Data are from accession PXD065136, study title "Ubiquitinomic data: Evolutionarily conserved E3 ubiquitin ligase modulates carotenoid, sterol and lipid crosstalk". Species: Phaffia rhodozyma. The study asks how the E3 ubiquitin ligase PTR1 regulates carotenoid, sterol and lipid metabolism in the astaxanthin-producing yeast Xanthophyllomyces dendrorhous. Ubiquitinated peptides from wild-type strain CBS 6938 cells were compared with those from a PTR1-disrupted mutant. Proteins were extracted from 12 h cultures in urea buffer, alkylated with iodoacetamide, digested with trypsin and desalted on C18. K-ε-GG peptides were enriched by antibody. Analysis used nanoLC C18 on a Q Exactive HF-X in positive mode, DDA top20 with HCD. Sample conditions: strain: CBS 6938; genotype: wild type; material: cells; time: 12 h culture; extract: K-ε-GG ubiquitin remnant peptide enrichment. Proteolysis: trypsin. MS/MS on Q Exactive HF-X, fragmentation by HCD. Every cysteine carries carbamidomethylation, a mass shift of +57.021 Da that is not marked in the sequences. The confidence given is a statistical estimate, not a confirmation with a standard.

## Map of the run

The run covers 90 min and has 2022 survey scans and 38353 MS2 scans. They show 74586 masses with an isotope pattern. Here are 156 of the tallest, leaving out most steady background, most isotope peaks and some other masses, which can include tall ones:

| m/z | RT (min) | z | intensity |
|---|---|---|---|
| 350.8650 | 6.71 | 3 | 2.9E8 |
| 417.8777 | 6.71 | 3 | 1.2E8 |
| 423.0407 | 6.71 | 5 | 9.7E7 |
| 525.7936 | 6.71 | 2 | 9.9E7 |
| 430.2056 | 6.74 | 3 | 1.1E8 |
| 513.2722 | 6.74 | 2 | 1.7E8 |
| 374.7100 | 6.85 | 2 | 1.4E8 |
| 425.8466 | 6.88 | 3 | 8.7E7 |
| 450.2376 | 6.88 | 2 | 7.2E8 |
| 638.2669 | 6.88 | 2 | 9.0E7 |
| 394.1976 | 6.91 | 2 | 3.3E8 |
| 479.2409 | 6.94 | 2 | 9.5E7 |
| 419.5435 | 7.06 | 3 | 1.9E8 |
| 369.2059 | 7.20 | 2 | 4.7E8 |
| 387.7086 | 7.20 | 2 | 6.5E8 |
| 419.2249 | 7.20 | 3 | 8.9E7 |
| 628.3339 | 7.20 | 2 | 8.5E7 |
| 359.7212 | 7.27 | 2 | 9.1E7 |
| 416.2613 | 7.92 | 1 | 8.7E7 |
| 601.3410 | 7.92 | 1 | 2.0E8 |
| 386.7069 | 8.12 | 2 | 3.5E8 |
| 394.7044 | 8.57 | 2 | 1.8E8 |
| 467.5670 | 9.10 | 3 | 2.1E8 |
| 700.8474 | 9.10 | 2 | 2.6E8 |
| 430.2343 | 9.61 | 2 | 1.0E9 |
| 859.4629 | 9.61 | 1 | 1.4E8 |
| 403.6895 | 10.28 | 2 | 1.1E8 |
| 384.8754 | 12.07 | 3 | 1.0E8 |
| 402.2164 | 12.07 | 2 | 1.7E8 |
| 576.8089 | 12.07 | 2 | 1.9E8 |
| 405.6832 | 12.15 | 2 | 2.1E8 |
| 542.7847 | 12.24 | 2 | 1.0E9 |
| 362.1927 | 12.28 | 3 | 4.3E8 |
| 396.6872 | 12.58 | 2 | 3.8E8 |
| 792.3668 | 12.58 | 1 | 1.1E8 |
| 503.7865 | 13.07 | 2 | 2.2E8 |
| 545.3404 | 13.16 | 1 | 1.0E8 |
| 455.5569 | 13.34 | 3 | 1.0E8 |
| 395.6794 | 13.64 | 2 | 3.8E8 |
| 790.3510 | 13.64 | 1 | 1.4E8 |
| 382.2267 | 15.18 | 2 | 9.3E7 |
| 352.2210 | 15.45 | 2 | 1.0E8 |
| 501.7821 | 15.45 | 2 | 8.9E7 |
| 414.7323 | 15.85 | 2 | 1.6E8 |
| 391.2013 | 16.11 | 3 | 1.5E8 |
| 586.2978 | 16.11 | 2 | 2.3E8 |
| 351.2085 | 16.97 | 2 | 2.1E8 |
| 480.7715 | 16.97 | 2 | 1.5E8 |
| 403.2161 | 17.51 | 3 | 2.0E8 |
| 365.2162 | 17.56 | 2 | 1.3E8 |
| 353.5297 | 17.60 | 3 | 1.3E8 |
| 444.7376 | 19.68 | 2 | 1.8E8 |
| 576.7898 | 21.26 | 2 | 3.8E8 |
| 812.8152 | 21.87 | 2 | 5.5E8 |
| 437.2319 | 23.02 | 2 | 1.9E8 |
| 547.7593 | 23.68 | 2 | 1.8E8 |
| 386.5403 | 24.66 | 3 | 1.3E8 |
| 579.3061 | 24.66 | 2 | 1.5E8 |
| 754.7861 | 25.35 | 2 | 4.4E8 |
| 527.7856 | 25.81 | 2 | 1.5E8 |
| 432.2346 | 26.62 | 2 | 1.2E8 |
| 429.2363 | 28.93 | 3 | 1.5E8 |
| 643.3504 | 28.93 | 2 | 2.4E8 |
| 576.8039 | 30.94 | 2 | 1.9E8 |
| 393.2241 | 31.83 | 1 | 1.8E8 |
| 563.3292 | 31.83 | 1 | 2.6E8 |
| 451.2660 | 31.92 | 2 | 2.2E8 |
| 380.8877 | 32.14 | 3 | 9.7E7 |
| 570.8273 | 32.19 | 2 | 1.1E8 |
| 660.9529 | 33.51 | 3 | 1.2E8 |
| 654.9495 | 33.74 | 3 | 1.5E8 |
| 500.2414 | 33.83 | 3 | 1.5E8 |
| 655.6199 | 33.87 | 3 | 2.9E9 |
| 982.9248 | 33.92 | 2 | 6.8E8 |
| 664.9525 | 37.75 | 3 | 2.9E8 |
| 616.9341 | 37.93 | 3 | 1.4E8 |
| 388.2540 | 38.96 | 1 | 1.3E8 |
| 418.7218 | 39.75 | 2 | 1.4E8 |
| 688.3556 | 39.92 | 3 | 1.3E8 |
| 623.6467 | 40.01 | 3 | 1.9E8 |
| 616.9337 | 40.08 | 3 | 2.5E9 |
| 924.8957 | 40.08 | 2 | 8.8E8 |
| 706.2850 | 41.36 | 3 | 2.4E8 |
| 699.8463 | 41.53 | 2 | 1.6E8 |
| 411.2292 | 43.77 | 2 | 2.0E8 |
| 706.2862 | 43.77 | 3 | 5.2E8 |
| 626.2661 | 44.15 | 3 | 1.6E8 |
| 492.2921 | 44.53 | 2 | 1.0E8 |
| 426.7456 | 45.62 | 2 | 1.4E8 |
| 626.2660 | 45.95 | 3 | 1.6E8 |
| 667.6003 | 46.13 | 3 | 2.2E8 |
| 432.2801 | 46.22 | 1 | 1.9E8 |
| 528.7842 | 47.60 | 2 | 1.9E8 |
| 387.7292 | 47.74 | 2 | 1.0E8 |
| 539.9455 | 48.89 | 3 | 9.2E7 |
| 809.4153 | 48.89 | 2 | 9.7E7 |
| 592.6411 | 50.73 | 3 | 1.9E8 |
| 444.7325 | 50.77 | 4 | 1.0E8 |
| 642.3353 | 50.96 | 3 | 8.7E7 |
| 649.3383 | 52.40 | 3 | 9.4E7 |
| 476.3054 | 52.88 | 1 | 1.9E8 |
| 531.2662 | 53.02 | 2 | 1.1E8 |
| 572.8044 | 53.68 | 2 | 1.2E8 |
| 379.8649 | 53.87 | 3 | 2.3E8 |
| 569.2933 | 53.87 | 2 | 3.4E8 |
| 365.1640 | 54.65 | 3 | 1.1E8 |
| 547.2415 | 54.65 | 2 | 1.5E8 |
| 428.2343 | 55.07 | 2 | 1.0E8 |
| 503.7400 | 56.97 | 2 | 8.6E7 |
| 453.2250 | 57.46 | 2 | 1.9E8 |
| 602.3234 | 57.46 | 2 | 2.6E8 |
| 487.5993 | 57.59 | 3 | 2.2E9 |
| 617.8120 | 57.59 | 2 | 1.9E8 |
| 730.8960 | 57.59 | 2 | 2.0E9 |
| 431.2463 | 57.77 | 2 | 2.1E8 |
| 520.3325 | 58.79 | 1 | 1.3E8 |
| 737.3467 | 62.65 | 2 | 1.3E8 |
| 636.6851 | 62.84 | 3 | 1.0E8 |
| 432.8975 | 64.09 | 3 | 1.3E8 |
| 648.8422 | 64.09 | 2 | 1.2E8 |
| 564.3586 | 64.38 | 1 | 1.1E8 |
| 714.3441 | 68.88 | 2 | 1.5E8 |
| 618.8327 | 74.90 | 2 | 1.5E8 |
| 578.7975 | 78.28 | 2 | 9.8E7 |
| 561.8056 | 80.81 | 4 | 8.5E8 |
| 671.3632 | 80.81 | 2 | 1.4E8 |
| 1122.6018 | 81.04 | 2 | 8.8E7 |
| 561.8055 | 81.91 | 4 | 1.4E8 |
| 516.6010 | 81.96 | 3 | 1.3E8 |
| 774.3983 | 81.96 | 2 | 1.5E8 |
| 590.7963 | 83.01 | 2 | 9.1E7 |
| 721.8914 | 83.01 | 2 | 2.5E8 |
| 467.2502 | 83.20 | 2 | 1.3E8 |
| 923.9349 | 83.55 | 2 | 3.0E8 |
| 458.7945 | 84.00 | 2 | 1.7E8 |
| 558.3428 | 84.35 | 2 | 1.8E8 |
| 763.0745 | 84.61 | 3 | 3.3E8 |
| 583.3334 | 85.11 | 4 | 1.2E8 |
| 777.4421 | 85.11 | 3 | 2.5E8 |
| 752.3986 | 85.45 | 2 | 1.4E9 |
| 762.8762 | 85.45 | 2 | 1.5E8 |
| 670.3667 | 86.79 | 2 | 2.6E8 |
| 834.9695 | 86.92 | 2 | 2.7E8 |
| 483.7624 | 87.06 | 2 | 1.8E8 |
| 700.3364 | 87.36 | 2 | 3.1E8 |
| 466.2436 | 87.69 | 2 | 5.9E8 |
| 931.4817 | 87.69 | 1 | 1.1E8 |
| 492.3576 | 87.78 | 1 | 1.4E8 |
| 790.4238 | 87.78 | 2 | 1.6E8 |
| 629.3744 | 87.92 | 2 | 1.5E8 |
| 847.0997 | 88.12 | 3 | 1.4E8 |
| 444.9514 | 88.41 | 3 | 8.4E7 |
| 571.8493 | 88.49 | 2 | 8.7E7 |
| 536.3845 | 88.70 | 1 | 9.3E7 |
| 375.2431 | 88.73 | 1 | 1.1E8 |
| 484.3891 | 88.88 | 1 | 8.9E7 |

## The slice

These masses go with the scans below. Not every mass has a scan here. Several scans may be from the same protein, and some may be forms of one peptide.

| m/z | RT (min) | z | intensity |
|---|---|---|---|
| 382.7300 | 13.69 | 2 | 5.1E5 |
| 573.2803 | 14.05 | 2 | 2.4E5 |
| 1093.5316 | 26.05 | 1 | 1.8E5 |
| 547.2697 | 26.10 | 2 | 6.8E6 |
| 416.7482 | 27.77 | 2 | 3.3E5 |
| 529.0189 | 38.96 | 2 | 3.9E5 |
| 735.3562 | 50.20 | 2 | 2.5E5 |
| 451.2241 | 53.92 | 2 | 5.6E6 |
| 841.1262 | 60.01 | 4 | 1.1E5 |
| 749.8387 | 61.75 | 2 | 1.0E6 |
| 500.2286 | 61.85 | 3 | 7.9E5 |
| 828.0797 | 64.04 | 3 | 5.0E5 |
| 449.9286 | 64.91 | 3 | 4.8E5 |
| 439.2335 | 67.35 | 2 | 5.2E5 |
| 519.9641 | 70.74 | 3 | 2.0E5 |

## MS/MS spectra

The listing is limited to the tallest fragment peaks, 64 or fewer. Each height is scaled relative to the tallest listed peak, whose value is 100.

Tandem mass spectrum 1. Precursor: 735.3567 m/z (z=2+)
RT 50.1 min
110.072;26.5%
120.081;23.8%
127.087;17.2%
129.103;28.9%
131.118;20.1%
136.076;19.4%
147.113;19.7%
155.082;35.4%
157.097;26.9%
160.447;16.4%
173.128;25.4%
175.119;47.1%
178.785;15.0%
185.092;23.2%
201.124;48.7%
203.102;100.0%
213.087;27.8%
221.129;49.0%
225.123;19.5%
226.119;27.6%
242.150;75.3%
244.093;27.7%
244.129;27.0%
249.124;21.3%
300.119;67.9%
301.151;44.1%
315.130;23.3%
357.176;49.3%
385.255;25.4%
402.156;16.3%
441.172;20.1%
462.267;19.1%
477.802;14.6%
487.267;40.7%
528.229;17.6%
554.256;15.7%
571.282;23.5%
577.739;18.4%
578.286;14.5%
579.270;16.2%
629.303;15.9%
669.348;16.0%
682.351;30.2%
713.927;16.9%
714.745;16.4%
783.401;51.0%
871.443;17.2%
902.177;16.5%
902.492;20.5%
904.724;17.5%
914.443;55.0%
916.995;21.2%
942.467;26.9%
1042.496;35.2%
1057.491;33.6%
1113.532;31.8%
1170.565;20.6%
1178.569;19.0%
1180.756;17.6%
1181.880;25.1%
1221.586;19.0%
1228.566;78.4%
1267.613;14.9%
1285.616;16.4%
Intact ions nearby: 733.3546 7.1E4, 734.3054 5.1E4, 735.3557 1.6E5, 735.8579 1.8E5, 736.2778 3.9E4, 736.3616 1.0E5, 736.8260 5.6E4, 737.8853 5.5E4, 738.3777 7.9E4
Hits:
#1 IQDAQMTGYVSTR: very strong, 99%
Explained peaks: y11+ (1228.566); b2+ (242.150); y8+ (914.443); y7+ (783.401); b3+ (357.176); y1+ (175.119); y9+ (1042.496); y10+ (1113.532); y6+ (682.351); internal QDA (315.130); b2-NH3+ (225.123); Y immonium (136.076); y4+ (462.267)

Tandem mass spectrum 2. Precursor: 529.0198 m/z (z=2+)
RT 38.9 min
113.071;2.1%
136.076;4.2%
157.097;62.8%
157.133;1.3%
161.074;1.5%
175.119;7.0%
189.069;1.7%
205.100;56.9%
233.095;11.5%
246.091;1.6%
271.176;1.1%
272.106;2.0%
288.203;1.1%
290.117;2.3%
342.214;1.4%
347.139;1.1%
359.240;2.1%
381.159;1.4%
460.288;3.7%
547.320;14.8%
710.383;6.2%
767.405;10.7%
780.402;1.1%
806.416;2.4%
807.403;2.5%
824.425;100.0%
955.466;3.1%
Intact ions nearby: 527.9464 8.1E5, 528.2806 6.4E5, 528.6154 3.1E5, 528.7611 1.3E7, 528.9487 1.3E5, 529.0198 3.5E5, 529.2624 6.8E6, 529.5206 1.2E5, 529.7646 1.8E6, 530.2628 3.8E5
Hits: not identified
A peptide near this m/z would explain some peaks: TMGGYSTAIR/2 at m/z 528.76, with y1+ (175.119); b2+ (233.095); y2+ (288.203); b3+ (290.117); b4+ (347.139); y3+ (359.240); y4+ (460.288); y5+ (547.320); y6+ (710.383); y7+ (767.405); y8+ (824.425); y9+ (955.466)

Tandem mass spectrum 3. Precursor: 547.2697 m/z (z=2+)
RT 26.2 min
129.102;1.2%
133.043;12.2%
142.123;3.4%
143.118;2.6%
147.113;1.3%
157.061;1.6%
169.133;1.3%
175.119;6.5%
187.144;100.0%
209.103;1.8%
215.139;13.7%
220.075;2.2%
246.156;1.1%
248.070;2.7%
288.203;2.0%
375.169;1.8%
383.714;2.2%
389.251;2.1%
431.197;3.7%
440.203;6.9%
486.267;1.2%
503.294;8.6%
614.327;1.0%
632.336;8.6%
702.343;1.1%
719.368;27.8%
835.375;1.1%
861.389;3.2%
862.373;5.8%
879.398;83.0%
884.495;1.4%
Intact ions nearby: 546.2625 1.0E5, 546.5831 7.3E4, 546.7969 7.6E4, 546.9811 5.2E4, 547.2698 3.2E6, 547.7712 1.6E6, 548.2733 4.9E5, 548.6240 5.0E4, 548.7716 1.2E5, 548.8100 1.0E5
Hits:
#1 TICSENTLR: very strong, 99%
Explained peaks: a2+ (187.144); y7+ (879.398); y6+ (719.368); b2+ (215.139); C(cam) immonium (133.043); y5+ (632.336); y4+ (503.294); y7++ (440.203); y1+ (175.119); y7-NH3+ (862.373); y7-H2O++ (431.197); y7-H2O+ (861.389); internal CS (248.070); internal CS-CO (220.075); y3+ (389.251); y2+ (288.203); b3+ (375.169); y4-NH3+ (486.267); y6-NH3+ (702.343); y5-H2O+ (614.327)

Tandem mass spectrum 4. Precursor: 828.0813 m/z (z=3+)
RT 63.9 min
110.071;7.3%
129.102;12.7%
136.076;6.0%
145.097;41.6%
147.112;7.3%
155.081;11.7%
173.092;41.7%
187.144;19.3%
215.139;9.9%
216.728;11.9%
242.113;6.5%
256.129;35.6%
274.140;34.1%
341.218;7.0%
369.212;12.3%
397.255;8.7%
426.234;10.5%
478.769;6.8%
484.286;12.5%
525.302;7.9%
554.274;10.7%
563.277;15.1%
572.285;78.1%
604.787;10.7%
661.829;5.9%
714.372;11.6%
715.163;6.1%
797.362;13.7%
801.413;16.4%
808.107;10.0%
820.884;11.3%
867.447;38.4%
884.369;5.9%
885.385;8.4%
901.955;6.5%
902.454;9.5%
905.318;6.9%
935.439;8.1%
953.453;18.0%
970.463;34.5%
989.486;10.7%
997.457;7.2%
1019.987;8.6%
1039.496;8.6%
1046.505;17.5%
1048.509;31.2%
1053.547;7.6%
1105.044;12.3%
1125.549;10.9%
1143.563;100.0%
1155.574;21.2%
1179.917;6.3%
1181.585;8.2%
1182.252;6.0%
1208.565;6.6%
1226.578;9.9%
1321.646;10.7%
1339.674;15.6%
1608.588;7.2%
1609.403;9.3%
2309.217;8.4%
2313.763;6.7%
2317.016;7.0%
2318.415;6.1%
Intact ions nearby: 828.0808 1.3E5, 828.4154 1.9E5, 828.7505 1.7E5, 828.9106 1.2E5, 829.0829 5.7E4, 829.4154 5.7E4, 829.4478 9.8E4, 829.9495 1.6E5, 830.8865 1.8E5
Hits:
#1 TATLGVGLEHCSLPGSTSTESHLK: very strong, 99%
Explained peaks: y11+ (1143.563); y11++ (572.285); b2+ (173.092); a2+ (145.097); b3-H2O+ (256.129); y18++ (970.463); b3+ (274.140); y20++ (1048.509); y22++ (1155.574); internal TL-CO (187.144); y10+ (1046.505); y7+ (801.413); b13+ (1339.674); y11-H2O++ (563.277); y1-H2O+ (129.102); y4+ (484.286); b4-H2O+ (369.212); y21++ (1105.044); b2-H2O+ (155.081); y6+ (714.372); y15++ (820.884); y11-H2O+ (1125.549); y9+ (989.486); b12-H2O++ (604.787); b13-H2O+ (1321.646); b5-H2O+ (426.234); b12+ (1226.578); internal TL (215.139); y8+ (902.454); y3+ (397.255); y19++ (1019.987); y20-H2O++ (1039.496); b19++ (935.439); b6-H2O+ (525.302); y1+ (147.112); H immonium (110.071); b12-H2O+ (1208.565); internal PGS (242.113)

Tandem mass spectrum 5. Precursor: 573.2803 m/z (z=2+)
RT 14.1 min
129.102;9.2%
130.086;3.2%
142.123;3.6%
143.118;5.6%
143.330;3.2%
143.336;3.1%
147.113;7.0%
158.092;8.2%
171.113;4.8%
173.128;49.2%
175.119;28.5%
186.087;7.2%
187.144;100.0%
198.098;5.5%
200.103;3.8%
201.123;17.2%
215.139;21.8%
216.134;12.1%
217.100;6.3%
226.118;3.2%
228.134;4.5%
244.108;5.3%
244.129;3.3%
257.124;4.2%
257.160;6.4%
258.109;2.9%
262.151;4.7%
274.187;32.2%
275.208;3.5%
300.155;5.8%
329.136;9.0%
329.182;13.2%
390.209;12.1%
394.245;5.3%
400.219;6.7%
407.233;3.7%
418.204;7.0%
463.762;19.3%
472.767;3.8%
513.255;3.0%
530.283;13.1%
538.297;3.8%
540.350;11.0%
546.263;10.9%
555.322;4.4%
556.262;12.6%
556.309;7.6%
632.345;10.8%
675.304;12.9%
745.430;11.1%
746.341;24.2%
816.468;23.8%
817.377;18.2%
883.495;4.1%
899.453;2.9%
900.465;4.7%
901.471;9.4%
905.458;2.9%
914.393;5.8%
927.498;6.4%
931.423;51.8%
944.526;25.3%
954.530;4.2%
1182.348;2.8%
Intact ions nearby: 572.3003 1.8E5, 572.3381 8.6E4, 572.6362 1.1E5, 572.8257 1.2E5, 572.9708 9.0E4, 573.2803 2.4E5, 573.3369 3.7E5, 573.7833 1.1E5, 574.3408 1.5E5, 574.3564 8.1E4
Hits:
#1 TINAAEQGGER: very strong, 99%
Explained peaks: a2+ (187.144); y9+ (931.423); y1+ (175.119); y7+ (746.341); b2+ (215.139); y8+ (817.377); b3+ (329.182); y6+ (675.304); y5+ (546.263); y1-NH3+ (158.092); internal NA (186.087); y4+ (418.204); b4+ (400.219); y9-NH3+ (914.393); internal IN (228.134); internal NAA (257.124); internal EQ (258.109)

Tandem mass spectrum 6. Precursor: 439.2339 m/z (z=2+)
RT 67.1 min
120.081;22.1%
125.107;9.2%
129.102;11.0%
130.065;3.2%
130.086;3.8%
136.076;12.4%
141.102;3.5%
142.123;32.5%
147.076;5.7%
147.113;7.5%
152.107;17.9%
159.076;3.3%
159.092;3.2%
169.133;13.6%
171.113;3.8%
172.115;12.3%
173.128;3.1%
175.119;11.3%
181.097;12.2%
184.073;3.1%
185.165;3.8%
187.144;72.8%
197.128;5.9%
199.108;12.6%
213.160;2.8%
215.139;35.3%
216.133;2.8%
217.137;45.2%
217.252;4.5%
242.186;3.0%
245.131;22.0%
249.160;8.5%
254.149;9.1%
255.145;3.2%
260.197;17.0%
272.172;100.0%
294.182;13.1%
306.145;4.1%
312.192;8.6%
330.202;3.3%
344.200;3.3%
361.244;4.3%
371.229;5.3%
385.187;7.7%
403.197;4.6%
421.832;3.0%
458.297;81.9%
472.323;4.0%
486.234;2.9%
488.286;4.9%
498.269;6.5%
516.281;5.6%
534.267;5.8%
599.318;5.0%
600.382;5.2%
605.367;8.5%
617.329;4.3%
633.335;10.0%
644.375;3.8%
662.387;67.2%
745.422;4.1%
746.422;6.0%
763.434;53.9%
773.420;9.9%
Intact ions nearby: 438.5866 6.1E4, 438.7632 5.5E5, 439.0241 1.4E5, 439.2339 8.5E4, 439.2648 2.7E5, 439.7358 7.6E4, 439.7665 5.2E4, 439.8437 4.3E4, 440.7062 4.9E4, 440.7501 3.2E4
Hits:
#1 MLVFDPR: strong, 95%
Explained peaks: y2+ (272.172); a2+ (217.137); F immonium (120.081); b2+ (245.131); y1+ (175.119); y5+ (633.335); y6+ (746.422); y4+ (534.267); b3+ (344.200); y2-NH3+ (255.145)

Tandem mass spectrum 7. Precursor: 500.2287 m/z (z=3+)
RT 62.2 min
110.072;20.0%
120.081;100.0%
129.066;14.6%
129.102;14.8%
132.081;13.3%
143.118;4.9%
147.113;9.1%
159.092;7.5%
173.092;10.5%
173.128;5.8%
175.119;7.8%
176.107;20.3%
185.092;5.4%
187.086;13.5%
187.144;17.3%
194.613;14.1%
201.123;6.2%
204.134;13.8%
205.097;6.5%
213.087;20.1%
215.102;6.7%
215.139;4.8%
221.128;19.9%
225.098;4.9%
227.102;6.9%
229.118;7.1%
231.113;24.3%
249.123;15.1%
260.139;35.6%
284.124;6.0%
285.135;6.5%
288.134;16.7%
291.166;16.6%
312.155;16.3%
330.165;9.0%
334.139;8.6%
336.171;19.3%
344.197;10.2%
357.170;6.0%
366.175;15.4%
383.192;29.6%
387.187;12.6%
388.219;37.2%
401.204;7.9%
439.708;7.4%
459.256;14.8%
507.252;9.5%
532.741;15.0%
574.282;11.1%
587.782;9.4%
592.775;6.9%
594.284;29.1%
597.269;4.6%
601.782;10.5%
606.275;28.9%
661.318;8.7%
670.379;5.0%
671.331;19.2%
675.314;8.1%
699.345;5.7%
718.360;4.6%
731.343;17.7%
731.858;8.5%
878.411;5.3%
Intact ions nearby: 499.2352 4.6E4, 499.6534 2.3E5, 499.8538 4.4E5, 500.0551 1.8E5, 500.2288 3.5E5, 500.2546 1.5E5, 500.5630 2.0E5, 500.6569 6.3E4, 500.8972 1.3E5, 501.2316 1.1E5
Hits:
#1 TWFGEFHSSSSAR: very strong, 99%
Explained peaks: F immonium (120.081); a2+ (260.139); y6+ (594.284); y11++ (606.275); H immonium (110.072); y7+ (731.343); b2+ (288.134); y7++ (366.175); y10++ (532.741); y5+ (507.252); internal FGE (334.139); y1+ (175.119); W immonium (159.092); y8++ (439.708); y7-H2O++ (357.170); y8+ (878.411); y11-H2O++ (597.269)

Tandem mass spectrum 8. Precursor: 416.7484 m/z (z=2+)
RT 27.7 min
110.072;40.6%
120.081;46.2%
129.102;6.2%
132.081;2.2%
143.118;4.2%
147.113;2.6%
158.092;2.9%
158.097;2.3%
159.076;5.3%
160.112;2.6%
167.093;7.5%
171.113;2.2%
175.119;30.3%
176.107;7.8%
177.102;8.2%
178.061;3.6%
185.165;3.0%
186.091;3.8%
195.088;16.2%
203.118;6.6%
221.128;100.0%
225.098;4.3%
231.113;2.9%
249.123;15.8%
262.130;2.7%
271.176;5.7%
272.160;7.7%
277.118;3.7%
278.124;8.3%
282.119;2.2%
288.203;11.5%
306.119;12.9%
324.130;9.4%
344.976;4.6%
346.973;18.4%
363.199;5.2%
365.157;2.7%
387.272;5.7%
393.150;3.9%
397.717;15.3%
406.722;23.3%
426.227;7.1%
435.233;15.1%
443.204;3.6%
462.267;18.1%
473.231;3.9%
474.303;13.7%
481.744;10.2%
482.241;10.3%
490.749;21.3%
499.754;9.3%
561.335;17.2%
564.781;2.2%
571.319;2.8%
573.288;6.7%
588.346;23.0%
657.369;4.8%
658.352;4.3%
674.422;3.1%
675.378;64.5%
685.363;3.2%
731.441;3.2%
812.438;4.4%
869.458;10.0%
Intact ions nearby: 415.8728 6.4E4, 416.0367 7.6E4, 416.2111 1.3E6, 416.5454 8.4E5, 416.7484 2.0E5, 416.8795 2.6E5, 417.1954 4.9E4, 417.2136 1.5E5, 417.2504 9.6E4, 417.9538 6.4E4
Hits:
#1 TGLVVTSR: strong, 90%
Explained peaks: y1+ (175.119); y4+ (462.267); y5+ (561.335); b3+ (272.160); b2+ (159.076); y3+ (363.199); y7+ (731.441); y6+ (674.422); y1-NH3+ (158.092)

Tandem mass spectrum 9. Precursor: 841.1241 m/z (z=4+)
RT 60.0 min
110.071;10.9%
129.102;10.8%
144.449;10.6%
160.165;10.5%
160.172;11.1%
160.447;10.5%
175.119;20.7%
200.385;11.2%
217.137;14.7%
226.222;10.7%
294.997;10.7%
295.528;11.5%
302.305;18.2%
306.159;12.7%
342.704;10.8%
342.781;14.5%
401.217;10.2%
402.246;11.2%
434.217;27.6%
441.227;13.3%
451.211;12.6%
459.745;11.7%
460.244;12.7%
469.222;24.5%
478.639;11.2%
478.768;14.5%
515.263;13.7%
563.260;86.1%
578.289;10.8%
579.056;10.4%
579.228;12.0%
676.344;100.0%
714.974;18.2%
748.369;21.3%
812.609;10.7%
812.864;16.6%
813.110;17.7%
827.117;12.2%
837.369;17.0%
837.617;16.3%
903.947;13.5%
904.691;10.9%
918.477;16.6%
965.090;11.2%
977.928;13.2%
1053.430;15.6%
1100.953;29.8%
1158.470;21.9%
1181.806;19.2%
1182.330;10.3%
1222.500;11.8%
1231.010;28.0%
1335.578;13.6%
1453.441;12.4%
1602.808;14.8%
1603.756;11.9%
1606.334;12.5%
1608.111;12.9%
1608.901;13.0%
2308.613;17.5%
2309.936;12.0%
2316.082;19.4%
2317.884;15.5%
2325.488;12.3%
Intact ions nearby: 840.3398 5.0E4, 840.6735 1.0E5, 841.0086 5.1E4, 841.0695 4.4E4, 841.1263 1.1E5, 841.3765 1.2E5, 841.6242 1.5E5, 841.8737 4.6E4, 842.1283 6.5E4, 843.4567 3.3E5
Hits:
#1 MISHPQEDDTATIREDDMDDQK(+114.04)IEQMR: strong, 90%
Explained peaks: y5+ (676.344); y4+ (563.260); b19++ (1100.953); y3+ (434.217); b4+ (469.222); b20++ (1158.470); y1+ (175.119); y6+ (918.477); b9+ (1053.430); a2+ (217.137); y7-NH3++ (515.263); a4+ (441.227); b17++ (977.928); y2+ (306.159); y6++ isotope (460.244); b4-H2O+ (451.211); b21++ (1222.500); y6++ (459.745); y23+++ (965.090); H immonium (110.071)

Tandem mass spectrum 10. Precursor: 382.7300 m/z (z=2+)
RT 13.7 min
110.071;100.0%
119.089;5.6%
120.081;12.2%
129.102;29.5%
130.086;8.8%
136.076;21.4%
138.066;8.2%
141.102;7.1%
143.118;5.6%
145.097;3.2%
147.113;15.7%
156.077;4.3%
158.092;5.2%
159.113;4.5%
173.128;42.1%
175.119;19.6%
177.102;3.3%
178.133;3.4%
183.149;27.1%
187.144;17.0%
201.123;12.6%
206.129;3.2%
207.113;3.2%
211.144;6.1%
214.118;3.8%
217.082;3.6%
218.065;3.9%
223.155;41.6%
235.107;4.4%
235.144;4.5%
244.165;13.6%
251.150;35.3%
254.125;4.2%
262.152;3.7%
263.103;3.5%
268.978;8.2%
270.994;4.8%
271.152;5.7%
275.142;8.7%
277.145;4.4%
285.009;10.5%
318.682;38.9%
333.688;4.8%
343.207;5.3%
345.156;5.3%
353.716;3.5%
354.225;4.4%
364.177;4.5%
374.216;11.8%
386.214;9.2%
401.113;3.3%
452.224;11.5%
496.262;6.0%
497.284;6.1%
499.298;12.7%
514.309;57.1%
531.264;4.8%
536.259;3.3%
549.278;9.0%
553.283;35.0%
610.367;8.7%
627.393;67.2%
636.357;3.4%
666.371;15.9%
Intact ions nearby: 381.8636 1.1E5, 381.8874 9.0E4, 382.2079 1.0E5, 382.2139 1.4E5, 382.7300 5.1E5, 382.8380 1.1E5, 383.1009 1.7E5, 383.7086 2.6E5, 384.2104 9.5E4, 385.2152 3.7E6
Hits:
#1 HLGGRPK: moderate, 70%
Explained peaks: H immonium (110.071); y6+ (627.393); y5+ (514.309); a2+ (223.155); b2+ (251.150); y1-H2O+ (129.102); y1+ (147.113); y2+ (244.165); prec-NH3++ (374.216); y1-NH3+ (130.086); y6-NH3+ (610.367); y5-NH3+ (497.284); internal GGR (271.152)

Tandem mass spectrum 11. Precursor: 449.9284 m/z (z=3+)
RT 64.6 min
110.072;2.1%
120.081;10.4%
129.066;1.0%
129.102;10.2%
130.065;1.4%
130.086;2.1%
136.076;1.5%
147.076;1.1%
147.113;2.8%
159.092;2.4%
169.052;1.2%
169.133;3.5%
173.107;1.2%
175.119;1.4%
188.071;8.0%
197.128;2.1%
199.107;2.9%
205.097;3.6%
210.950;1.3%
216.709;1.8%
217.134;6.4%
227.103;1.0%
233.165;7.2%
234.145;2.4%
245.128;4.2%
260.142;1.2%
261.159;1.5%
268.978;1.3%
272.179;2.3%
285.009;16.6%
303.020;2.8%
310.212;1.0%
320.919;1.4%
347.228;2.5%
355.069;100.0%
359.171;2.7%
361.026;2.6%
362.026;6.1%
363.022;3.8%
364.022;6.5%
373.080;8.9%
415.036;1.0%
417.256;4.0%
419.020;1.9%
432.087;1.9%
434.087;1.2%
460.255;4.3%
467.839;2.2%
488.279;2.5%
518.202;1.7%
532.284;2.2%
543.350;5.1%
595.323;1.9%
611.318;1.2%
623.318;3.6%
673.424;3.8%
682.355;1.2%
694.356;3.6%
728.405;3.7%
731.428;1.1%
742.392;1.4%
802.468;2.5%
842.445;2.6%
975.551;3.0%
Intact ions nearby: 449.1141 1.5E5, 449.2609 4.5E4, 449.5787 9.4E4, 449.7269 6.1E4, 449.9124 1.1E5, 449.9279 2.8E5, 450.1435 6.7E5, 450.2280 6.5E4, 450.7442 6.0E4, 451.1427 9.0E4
Hits:
#1 IMKPFSTPVLSK: strong, 90%
Explained peaks: F immonium (120.081); y1-H2O+ (129.102); a2+ (217.134); y5+ (543.350); y9+ (975.551); y1+ (147.113); y3+ (347.228); y9++ (488.279); y2+ (234.145); y5++ (272.179); y1-NH3+ (130.086); y7+ (731.428)

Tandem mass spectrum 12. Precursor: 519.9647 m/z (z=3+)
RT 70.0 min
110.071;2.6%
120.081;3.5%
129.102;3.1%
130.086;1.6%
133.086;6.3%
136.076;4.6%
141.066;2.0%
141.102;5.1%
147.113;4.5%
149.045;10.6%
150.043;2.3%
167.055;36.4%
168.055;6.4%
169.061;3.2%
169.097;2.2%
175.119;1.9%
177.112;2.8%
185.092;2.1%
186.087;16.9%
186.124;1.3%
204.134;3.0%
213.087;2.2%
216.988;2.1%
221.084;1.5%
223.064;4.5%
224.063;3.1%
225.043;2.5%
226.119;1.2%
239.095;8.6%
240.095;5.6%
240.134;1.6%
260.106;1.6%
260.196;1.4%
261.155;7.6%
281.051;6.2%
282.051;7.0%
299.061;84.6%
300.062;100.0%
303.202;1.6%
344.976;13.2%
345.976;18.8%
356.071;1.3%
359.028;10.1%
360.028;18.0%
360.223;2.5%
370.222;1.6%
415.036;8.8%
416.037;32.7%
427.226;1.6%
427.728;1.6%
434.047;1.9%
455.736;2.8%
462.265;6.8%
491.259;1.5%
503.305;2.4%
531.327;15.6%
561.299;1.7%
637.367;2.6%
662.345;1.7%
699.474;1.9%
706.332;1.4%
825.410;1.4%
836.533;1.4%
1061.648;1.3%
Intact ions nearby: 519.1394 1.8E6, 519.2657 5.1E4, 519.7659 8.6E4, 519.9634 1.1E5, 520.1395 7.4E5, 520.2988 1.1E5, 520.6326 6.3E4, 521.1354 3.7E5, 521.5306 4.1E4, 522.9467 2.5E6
Hits:
#1 ANVPDPGAHGVGILLK: strong, 90%
Explained peaks: b2+ (186.087); y11++ (531.327); y1+ (147.113); b2-NH3+ (169.061); y1-H2O+ (129.102); H immonium (110.071); y13++ (637.367); y7+ (699.474); y1-NH3+ (130.086); y8+ (836.533); y2+ (260.196); y11+ (1061.648)

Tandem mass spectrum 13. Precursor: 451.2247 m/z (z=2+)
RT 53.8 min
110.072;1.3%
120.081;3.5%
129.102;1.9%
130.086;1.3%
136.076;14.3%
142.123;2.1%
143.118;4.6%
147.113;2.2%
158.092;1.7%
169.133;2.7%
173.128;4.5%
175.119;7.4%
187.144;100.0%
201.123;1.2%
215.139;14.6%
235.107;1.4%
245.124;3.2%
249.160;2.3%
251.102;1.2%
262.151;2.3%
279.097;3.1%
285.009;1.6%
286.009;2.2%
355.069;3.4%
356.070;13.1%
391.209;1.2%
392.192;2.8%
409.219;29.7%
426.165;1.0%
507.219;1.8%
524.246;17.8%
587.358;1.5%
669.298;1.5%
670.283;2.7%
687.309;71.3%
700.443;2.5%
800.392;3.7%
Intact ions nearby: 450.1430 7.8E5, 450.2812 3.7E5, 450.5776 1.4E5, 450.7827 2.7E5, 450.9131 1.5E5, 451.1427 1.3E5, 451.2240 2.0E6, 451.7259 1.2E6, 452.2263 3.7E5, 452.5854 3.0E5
Hits:
#1 TLYDFSR: very strong, 99%
Explained peaks: a2+ (187.144); y5+ (687.309); y3+ (409.219); y4+ (524.246); b2+ (215.139); Y immonium (136.076); y1+ (175.119); y6+ (800.392); F immonium (120.081); y2-NH3+ (245.124); internal YD (279.097); y3-NH3+ (392.192); y5-NH3+ (670.283); y2+ (262.151); y4-NH3+ (507.219); y1-NH3+ (158.092); y5-H2O+ (669.298); internal FS (235.107); y3-H2O+ (391.209); internal YD-CO (251.102); internal YDF (426.165)

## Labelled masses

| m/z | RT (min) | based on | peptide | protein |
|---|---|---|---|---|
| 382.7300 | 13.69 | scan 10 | HLGGRPK (uncertain) | - |
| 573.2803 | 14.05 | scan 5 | TINAAEQGGER | Chloride channel protein (A0A0F7SJB9) |
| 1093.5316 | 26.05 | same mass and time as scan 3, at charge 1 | TICSENTLR | Mitogen-activated protein kinase (A0A0F7SEJ1) |
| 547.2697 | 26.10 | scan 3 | TICSENTLR | Mitogen-activated protein kinase (A0A0F7SEJ1) |
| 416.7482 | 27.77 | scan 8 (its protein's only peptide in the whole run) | TGLVVTSR | Alkaline phosphatase (A0A0F7SUF9) (rests on one peptide) |
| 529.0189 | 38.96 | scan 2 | unknown | - |
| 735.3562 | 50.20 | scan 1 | IQDAQMTGYVSTR | Mitogen-activated protein kinase (A0A0F7SEJ1) |
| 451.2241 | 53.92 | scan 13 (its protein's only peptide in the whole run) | TLYDFSR | Predicted membrane protein (A0A0F7SMB0) (rests on one peptide) |
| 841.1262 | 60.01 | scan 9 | MISHPQEDDTATIREDDMDDQK(+114.04)IEQMR | Chloride channel protein (A0A0F7SJB9) |
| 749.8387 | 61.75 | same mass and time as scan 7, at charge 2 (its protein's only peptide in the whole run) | TWFGEFHSSSSAR | Uncharacterized protein (A0A0F7SEP5) (rests on one peptide) |
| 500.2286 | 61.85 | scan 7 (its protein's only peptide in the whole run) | TWFGEFHSSSSAR | Uncharacterized protein (A0A0F7SEP5) (rests on one peptide) |
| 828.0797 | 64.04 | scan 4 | TATLGVGLEHCSLPGSTSTESHLK | Dihydroxyacetone kinase (A0A0F7SRQ6) |
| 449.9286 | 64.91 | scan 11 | IMKPFSTPVLSK | Mitogen-activated protein kinase (A0A0F7SEJ1) |
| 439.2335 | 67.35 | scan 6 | MLVFDPR | Mitogen-activated protein kinase (A0A0F7SEJ1) |
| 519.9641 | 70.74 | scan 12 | ANVPDPGAHGVGILLK | Dihydroxyacetone kinase (A0A0F7SRQ6) |

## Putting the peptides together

- Scans 1, 3, 6 and 11: 4 peptides of Mitogen-activated protein kinase (A0A0F7SEJ1, Phaffia rhodozyma). These scans cover residues 52-63, 166-178, 241-249 and 280-286 of its 365 residues.
- Scans 4 and 12: 2 peptides of Dihydroxyacetone kinase (A0A0F7SRQ6, Phaffia rhodozyma). These scans cover residues 188-211 and 572-587 of its 595 residues.
- Scans 5 and 9: 2 peptides of Chloride channel protein (A0A0F7SJB9, Phaffia rhodozyma). These scans cover residues 1-27 and 704-714 of its 863 residues.